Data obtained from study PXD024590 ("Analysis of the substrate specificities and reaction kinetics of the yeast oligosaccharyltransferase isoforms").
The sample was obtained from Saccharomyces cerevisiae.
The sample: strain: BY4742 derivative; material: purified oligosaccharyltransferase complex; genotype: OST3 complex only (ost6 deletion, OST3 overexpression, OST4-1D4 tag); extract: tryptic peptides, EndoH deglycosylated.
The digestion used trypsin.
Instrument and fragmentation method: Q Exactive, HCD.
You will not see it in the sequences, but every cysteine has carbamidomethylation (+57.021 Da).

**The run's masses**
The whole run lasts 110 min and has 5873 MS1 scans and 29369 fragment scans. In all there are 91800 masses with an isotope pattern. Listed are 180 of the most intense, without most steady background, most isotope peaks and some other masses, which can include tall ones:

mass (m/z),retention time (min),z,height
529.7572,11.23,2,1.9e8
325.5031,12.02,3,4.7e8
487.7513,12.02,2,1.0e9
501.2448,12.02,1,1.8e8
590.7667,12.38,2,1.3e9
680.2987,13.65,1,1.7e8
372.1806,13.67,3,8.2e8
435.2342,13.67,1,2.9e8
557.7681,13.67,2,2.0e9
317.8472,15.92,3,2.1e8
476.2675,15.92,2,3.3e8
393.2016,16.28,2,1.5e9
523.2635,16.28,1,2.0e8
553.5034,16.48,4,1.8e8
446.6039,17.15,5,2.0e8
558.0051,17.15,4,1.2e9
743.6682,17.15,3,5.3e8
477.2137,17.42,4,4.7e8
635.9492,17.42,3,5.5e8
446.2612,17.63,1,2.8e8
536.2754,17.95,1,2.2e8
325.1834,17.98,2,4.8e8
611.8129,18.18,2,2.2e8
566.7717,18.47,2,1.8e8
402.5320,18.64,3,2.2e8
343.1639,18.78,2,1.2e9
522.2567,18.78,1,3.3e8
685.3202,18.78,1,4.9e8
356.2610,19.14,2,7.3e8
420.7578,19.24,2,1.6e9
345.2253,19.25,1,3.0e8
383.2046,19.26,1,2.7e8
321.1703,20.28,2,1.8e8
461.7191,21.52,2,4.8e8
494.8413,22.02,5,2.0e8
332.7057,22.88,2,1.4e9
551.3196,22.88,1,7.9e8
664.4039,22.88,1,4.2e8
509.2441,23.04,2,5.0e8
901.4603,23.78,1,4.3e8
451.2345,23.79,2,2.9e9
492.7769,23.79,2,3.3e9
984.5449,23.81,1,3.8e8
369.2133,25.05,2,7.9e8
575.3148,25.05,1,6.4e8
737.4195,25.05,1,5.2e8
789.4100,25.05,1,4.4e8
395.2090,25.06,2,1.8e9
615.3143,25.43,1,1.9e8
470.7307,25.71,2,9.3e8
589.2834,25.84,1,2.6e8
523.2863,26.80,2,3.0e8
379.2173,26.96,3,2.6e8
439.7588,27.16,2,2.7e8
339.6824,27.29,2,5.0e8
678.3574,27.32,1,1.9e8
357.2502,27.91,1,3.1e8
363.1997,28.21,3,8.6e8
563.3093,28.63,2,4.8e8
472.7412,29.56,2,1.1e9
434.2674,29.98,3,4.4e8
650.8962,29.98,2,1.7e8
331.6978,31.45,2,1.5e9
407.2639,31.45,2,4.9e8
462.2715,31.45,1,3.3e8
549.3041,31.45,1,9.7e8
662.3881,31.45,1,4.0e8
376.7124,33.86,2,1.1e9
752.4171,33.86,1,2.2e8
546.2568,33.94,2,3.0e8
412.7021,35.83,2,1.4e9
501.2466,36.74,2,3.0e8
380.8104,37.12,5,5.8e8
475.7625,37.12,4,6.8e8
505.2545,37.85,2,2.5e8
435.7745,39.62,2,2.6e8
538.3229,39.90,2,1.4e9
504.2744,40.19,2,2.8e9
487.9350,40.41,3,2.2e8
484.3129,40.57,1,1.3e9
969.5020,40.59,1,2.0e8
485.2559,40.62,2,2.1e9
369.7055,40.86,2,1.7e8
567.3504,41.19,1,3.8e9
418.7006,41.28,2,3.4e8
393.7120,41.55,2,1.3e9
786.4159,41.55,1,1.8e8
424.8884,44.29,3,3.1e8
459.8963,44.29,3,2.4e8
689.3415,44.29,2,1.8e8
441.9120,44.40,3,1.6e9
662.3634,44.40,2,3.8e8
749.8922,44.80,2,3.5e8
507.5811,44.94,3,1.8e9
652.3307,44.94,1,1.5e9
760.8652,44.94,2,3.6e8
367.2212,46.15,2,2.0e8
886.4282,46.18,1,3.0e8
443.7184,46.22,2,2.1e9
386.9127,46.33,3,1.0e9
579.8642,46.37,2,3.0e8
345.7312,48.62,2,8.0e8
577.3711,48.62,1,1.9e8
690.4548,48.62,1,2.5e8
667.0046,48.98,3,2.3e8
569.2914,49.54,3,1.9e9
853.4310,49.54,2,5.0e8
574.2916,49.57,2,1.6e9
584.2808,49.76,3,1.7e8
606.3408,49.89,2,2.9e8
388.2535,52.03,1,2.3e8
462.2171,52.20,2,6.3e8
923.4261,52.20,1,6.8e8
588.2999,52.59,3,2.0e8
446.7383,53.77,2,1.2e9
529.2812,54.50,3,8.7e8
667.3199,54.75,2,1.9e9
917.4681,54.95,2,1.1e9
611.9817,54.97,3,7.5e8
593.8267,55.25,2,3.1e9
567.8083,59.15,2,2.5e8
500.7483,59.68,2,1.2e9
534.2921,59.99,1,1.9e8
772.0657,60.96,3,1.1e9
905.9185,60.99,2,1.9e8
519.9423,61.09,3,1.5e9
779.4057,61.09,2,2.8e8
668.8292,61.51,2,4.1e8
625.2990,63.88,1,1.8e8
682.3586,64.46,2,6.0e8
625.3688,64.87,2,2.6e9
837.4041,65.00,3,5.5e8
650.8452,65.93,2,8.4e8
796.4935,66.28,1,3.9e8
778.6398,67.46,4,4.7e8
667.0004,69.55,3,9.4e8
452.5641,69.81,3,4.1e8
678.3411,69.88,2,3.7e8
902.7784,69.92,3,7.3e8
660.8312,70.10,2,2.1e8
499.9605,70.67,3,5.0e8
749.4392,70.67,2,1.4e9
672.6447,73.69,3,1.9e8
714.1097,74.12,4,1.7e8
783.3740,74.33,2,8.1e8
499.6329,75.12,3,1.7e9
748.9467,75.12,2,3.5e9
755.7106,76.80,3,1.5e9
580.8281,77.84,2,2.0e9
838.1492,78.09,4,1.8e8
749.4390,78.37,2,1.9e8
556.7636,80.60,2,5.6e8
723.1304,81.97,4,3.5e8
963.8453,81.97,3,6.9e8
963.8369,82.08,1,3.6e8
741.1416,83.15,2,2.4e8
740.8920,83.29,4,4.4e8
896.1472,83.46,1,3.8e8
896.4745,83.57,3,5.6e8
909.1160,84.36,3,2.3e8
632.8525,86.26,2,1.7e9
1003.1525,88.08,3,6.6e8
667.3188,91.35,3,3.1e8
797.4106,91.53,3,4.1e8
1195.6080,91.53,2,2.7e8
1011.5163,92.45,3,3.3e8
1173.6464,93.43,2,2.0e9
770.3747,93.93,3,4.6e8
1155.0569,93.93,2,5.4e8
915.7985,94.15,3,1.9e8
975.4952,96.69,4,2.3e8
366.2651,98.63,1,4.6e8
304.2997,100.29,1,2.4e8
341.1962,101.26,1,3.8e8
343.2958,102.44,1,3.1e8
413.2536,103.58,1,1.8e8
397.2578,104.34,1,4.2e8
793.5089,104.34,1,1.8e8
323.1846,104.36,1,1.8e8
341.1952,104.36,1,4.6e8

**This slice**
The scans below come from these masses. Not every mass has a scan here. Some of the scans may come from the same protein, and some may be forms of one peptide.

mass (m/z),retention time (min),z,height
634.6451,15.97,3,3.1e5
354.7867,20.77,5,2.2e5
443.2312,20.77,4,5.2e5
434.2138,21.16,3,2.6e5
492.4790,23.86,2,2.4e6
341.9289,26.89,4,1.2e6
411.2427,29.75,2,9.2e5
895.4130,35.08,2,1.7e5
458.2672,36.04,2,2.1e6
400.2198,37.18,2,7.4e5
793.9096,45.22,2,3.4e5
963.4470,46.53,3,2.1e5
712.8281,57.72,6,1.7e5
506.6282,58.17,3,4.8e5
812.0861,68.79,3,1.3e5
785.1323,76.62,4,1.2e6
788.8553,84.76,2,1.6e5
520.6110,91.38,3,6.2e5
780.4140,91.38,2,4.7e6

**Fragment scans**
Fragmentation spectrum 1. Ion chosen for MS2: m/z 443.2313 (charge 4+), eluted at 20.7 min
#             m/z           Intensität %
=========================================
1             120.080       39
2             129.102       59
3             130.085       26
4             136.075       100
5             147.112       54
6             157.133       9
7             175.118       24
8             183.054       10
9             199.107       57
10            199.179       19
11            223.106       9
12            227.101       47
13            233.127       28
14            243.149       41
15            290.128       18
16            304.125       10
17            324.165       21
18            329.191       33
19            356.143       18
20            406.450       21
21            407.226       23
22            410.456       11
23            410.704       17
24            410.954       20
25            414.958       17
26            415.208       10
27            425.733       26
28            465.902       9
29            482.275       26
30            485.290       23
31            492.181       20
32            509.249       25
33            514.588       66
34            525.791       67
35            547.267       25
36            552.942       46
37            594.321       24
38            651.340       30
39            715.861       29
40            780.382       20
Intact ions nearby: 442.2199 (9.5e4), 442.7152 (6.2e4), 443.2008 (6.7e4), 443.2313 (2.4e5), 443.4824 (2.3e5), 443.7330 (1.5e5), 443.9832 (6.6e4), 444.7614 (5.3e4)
Ion assignments: y1 175.118 | y3 329.191 | y4 485.290 | y4^2 243.149 | y7^2 425.733 | y8^2 482.275 | y9^2 525.791 | y10^2 594.321 | y11^2 651.340 | y12^2 715.861 | y13^2 780.382 | y14^3 552.942 | y14^4 414.958 | int PEE 356.143 | y14^4 iso1 415.208
Peptide call: LPEENHSLIHDRPGR (99%)
Source protein: Peptidyl-prolyl cis-trans isomerase CYP8 (CPR8, P53728)

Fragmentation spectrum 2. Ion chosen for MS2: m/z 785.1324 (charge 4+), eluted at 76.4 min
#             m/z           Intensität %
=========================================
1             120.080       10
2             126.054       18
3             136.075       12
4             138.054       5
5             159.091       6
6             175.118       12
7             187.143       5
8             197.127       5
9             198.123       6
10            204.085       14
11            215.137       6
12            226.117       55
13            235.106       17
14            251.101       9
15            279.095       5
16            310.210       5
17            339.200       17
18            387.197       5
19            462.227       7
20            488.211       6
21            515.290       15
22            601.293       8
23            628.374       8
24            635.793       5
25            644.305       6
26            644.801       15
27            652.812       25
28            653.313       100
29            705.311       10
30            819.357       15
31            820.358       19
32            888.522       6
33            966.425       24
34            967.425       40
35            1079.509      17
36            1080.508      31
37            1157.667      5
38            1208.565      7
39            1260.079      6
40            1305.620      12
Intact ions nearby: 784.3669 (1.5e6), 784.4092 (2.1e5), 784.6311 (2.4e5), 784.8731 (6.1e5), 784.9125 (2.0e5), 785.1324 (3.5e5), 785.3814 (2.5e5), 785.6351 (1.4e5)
Ion assignments: nothing assigned
Peptide call: unassigned

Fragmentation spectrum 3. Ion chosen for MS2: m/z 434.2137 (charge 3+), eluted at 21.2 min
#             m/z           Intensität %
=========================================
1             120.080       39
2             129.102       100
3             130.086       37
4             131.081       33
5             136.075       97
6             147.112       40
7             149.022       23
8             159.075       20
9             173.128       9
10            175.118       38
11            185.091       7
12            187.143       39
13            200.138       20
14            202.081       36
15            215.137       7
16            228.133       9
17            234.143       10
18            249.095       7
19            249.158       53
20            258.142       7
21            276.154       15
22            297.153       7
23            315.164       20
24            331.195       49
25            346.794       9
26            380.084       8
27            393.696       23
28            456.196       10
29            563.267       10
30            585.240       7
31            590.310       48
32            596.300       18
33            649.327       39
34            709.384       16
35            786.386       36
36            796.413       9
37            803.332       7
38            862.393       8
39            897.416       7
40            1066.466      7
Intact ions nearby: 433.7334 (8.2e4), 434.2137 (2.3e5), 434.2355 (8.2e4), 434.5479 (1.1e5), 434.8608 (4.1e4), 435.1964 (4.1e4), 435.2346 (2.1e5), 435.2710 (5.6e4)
Ion assignments: y1 147.112 | y2 234.143 | y3 331.195 | y6 649.327 | y7 786.386 | y7^2 393.696 | b2 159.075 | y1-18 129.102 | y1-17 130.086 | y8-18 897.416 | y10-17^2 563.267 | a2 131.081 | int SNL-18 297.153 | int SNL 315.164 | int HGFN 456.196 | imm F 120.080
Peptide call: ASNLEHGFNPSK (99%)
Source protein: Glutamine sensor PIB2 (PIB2, P53191)

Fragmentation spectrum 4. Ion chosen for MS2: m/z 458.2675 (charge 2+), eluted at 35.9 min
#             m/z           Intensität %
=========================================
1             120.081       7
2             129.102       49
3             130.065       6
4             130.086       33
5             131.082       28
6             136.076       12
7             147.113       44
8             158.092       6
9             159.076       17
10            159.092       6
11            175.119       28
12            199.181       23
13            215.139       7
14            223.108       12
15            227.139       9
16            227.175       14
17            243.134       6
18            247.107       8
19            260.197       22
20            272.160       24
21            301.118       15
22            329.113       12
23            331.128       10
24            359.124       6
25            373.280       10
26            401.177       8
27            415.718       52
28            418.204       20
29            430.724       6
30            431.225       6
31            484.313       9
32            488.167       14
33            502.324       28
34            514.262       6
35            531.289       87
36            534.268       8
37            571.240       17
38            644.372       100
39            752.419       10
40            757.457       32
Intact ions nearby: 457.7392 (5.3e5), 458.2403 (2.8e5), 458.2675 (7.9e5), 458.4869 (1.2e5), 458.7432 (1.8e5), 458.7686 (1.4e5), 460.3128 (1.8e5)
Ion assignments: y1 175.119 | y3 418.204 | y4 531.289 | y5 644.372 | y6 757.457 | b2 159.076 | b3 272.160 | y1-17 158.092 | y3-17 401.177 | y4-17 514.262 | a2 131.082 | int IL-28 199.181 | int IL 227.175
Peptide call: SAILLNER (99%)
Source protein: Membrane-bound O-acyltransferase GUP1 (GUP1, P53154)

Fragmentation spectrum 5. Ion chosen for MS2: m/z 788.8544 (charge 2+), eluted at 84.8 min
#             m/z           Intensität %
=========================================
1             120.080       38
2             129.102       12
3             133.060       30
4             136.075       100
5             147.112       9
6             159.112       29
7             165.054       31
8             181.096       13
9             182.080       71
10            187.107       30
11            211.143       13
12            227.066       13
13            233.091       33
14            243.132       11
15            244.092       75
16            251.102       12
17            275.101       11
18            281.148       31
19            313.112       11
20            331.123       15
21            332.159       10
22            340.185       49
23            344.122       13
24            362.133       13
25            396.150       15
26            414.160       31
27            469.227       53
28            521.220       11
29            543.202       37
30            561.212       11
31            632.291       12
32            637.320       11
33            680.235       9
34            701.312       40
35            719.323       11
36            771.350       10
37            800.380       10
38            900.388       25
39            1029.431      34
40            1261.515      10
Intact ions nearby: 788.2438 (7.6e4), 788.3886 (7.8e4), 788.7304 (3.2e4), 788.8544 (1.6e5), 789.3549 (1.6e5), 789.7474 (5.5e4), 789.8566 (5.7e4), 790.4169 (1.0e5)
Ion assignments: nothing assigned
Peptide call: none found

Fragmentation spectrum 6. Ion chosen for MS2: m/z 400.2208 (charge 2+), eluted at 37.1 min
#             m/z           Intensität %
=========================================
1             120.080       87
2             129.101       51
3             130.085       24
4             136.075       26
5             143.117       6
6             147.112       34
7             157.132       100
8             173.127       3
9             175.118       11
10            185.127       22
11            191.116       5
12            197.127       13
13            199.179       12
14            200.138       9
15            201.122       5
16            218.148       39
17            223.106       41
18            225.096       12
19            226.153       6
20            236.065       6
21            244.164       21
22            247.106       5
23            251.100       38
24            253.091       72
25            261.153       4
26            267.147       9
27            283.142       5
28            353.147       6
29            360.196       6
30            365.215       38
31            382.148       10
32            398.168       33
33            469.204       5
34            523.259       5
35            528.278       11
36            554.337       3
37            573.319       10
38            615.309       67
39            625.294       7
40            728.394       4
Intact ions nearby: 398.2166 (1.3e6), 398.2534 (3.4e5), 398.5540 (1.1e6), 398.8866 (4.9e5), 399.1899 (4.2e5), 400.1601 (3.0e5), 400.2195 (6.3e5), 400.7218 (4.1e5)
Ion assignments: y1 147.112 | y2 218.148 | y3 365.215 | y4 528.278 | y5 615.309 | y6 728.394 | b2 185.127 | y1-18 129.101 | y1-17 130.085 | y2-18 200.138 | y2-17 201.122 | a2 157.132 | a3 244.164 | int SY-28 223.106 | int SY 251.100 | int SYF 398.168 | int SYFA 469.204 | imm F 120.080 | imm Y 136.075
Peptide call: ALSYFAK (99%)
Source protein: Non-selective voltage-gated ion channel 1 (POR1, P04840)

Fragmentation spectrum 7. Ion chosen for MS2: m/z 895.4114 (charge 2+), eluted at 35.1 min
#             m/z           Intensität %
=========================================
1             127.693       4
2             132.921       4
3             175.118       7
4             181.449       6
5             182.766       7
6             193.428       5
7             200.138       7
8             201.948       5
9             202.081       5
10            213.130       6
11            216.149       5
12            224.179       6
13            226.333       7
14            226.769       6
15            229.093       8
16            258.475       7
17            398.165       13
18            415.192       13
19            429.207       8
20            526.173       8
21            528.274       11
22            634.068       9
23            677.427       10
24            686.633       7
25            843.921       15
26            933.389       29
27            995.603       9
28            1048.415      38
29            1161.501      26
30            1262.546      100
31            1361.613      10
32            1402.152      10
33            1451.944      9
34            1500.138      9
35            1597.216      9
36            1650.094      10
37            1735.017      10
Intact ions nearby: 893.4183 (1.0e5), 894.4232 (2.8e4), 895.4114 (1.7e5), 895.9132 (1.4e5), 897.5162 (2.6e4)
Ion assignments: y1 175.118 | y7 933.389 | y8 1048.415 | y9 1161.501 | y10 1262.546 | y11 1361.613 | b4 429.207 | b5 528.274 | y3-17 415.192 | int SN 202.081 | int NN 229.093
Peptide call: ISNNVTLDENEEQER (90%)
Source protein: CRE-binding bZIP protein SKO1 (SKO1, Q02100)

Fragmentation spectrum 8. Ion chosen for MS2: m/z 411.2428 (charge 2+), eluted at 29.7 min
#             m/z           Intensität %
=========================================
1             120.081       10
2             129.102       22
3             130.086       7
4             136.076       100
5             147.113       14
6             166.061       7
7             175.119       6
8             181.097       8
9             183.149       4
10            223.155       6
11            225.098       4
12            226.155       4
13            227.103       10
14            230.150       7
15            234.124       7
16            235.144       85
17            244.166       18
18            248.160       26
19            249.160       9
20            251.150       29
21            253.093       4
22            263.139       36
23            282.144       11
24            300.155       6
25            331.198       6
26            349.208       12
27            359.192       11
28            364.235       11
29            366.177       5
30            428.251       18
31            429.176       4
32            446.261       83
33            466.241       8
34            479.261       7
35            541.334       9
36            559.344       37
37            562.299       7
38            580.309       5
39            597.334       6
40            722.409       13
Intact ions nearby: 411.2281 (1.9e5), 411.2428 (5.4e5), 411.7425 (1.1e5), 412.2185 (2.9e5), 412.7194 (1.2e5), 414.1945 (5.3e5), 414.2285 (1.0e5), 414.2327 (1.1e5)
Ion assignments: y1 147.113 | y2 248.160 | y3 349.208 | y4 446.261 | y5 559.344 | y6 722.409 | b2 263.139 | y1-18 129.102 | y1-17 130.086 | y2-18 230.150 | y3-18 331.198 | y4-18 428.251 | y5-18 541.334 | a2 235.144 | int PTT-18 282.144 | int PTT 300.155 | imm Y 136.076
Peptide call: VYIPTTK (99%)
Source protein: Serine palmitoyltransferase-regulating protein TSC3 (TSC3, Q3E790)

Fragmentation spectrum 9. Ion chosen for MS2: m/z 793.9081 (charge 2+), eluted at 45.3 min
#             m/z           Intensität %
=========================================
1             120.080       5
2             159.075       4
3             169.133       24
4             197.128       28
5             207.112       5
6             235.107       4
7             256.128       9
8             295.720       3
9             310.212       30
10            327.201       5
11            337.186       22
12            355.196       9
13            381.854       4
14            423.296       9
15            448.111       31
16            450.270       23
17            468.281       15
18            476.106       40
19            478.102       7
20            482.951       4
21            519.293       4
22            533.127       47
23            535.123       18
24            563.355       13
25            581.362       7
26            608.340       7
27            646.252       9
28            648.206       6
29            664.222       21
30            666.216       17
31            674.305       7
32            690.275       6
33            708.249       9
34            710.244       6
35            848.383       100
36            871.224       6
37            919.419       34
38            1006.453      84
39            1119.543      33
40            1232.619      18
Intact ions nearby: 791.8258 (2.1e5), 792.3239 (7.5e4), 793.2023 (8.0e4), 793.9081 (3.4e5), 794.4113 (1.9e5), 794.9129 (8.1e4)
Ion assignments: y9 848.383 | y10 919.419 | y11 1006.453 | y12 1119.543 | y13 1232.619 | b2 159.075 | b3 256.128 | b4 355.196 | b5 468.281 | b6 581.362 | b4-18 337.186 | b5-18 450.270 | b6-18 563.355 | a4 327.201 | int PV-28 169.133 | int PV 197.128 | int PVL 310.212 | int PVLL 423.296
Peptide call: SAPVLLSAPSSGSNSGR (90%)
Source protein: Rho-type GTPase-activating protein 1 (RGA1, P39083)

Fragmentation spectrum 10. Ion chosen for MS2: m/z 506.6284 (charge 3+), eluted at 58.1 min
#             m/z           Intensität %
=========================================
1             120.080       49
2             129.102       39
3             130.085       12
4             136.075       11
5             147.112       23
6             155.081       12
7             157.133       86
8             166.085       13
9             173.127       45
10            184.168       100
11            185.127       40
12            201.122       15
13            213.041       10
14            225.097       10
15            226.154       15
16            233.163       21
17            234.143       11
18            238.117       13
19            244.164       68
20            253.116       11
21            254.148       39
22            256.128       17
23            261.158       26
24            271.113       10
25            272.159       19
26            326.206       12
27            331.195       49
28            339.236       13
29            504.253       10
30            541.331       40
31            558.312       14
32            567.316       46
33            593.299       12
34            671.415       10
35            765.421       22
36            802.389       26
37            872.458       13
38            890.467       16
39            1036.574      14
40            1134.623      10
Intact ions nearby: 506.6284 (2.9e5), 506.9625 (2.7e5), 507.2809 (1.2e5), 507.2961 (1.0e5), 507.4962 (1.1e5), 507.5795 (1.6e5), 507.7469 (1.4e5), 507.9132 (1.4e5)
Ion assignments: y1 147.112 | y2 244.164 | y5 541.331 | y7 765.421 | y10 1036.574 | y11^2 567.316 | b2 185.127 | b3 272.159 | y1-18 129.102 | y1-17 130.085 | y2-18 226.154 | y3-18 339.236 | y11-18^2 558.312 | b3-18 254.148 | a2 157.133 | int PG 155.081 | int LS-28 173.127 | int LS 201.122 | int SH 225.097 | int PGT-18 238.117 | int PGT 256.128 | int PGTISH 593.299
Peptide call: ALSLPGTISHPSLPK (99%)
Source protein: CRE-binding bZIP protein SKO1 (SKO1, Q02100)

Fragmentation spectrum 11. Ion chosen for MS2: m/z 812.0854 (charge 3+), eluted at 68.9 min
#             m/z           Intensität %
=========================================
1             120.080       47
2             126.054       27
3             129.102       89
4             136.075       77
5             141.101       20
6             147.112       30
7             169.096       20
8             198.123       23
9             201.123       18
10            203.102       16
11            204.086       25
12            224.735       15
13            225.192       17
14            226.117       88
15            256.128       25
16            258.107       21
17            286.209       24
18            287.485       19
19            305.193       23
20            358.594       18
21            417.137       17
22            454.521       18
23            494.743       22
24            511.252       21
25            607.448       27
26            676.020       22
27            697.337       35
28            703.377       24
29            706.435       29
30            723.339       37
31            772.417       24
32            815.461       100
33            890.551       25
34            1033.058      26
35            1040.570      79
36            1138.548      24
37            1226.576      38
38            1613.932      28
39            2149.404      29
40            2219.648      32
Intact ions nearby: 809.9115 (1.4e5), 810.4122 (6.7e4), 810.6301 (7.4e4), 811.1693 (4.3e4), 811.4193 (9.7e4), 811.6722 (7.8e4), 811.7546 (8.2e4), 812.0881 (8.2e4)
Ion assignments: y1 147.112 | y6 723.339 | y10 1138.548 | y13^2 697.337 | b7 815.461 | b9 1040.570 | y1-18 129.102 | int PAS 256.128 | imm F 120.080
Peptide call: KPSLEFLPQPASSTNLNFNSNK via the M+1 peak (60%)
Source protein: Glutamine sensor PIB2 (PIB2, P53191), if the peptide is right

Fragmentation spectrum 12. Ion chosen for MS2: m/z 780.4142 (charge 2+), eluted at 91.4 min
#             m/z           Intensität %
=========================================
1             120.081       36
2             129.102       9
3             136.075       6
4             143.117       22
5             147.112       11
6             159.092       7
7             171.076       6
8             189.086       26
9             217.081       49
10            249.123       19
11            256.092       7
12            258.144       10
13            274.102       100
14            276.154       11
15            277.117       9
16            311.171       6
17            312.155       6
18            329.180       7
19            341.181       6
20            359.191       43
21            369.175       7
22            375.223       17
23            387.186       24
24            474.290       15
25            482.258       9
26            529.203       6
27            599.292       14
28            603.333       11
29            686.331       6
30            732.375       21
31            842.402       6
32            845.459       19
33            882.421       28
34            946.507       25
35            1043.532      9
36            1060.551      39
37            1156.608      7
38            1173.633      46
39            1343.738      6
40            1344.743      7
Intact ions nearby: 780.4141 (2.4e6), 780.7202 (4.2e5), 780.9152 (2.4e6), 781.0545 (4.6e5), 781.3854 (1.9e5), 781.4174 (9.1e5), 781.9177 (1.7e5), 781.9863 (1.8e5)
Ion assignments: y1 147.112 | y2 276.154 | y3 375.223 | y4 474.290 | y5 603.333 | y6 732.375 | y7 845.459 | y8 946.507 | y9 1060.551 | y10 1173.633 | y12 1343.738 | b2 217.081 | b3 274.102 | b4 387.186 | y1-18 129.102 | y2-18 258.144 | y9-17 1043.532 | y10-17 1156.608 | b3-18 256.092 | b4-18 369.175 | b5-18 482.258 | a2 189.086 | a4 359.191 | int LNT-18 311.171 | int LNT 329.180 | y12 iso1 1344.743
Peptide call: SEGILNTIEEVVEK (99%)
Source protein: Serine palmitoyltransferase-regulating protein TSC3 (TSC3, Q3E790)

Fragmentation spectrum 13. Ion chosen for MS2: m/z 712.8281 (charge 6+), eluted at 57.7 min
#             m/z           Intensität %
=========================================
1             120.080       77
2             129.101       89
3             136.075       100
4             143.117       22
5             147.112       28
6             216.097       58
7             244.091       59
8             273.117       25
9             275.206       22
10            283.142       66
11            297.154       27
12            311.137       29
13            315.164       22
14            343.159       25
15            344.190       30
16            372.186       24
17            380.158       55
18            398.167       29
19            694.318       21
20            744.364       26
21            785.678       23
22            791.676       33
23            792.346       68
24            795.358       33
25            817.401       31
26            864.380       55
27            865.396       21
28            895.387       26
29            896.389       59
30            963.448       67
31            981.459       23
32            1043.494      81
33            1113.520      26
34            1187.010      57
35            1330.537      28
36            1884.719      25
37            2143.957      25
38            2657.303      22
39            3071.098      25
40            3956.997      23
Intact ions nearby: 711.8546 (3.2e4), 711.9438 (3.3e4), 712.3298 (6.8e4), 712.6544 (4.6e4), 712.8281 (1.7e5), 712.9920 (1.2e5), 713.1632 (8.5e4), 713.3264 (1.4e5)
Ion assignments: nothing assigned
Peptide call: unidentified

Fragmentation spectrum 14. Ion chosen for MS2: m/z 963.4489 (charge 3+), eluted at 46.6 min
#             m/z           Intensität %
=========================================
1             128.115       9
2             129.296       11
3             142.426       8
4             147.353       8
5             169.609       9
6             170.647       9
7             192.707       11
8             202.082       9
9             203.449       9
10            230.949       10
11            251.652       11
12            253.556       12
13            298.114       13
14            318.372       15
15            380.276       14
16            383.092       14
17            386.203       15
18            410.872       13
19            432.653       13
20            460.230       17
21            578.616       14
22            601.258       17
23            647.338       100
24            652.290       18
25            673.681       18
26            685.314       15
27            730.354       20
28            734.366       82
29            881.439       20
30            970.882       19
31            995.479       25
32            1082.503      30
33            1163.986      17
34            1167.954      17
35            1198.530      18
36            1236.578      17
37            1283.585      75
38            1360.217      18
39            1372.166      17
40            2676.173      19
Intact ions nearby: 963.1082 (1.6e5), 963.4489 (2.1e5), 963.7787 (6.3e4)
Ion assignments: y6 647.338 | y7 734.366 | y8 881.439 | y9 995.479 | y10 1082.503 | y12 1283.585 | b7-18 685.314 | int NS 202.082
Peptide call: STPTTNTTDGTVNNSISNSNFSPNTSTK via the M+1 peak (60%)
Source protein: CRE-binding bZIP protein SKO1 (SKO1, Q02100), if the peptide is right

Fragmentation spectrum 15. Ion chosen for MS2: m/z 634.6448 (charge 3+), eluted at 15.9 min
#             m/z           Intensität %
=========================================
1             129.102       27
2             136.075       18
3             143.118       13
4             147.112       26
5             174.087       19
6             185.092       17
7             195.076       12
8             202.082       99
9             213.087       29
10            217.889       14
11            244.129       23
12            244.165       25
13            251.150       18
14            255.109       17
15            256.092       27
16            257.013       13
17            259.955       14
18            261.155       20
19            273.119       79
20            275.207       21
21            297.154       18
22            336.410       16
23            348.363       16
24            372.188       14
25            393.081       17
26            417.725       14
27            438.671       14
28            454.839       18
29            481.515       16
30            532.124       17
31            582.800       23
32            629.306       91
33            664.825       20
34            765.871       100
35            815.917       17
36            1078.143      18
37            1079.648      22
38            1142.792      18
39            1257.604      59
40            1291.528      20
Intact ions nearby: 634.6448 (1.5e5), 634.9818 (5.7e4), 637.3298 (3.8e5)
Ion assignments: y1 147.112 | y2 261.155 | y11 1257.604 | y11^2 629.306 | y12^2 664.825 | y14^2 765.871 | b2 202.082 | b3 273.119 | b4 372.188 | y1-18 129.102 | y2-17 244.129 | b3-18 255.109 | b3-17 256.092 | a2 174.087 | int PAQ 297.154
Peptide call: NSAVTTAPAQKDDVENNK (90%)
Source protein: CRE-binding bZIP protein SKO1 (SKO1, Q02100)

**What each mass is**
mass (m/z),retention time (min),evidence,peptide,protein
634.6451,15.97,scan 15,NSAVTTAPAQKDDVENNK,SKO1
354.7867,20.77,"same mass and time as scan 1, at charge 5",LPEENHSLIHDRPGR,CPR8
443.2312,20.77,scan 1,LPEENHSLIHDRPGR,CPR8
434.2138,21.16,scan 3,ASNLEHGFNPSK,PIB2
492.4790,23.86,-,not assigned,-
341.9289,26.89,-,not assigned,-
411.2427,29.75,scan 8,VYIPTTK,TSC3
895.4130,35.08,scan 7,ISNNVTLDENEEQER,SKO1
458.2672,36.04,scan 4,SAILLNER,GUP1
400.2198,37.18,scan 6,ALSYFAK,POR1
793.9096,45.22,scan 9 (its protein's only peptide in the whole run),SAPVLLSAPSSGSNSGR,RGA1 (rests on one peptide)
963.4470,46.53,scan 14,STPTTNTTDGTVNNSISNSNFSPNTSTK via the M+1 peak (uncertain),"SKO1, if the peptide is right"
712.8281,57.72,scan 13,not assigned,-
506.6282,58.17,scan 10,ALSLPGTISHPSLPK,SKO1
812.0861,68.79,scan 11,KPSLEFLPQPASSTNLNFNSNK via the M+1 peak (uncertain),"PIB2, if the peptide is right"
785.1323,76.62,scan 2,not assigned,-
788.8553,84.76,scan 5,not assigned,-
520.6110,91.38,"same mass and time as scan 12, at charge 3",SEGILNTIEEVVEK,TSC3
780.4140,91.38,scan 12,SEGILNTIEEVVEK,TSC3

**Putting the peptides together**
- Scans 7, 10 and 15: 3 peptides of CRE-binding bZIP protein SKO1 (SKO1, Q02100). These scans cover residues 33-47 and 398-430 of its 647 residues. Scan 14 may belong here too.
- Scans 8 and 12: 2 peptides of Serine palmitoyltransferase-regulating protein TSC3 (TSC3, Q3E790). These scans cover residues 9-15 and 24-37 of its 80 residues.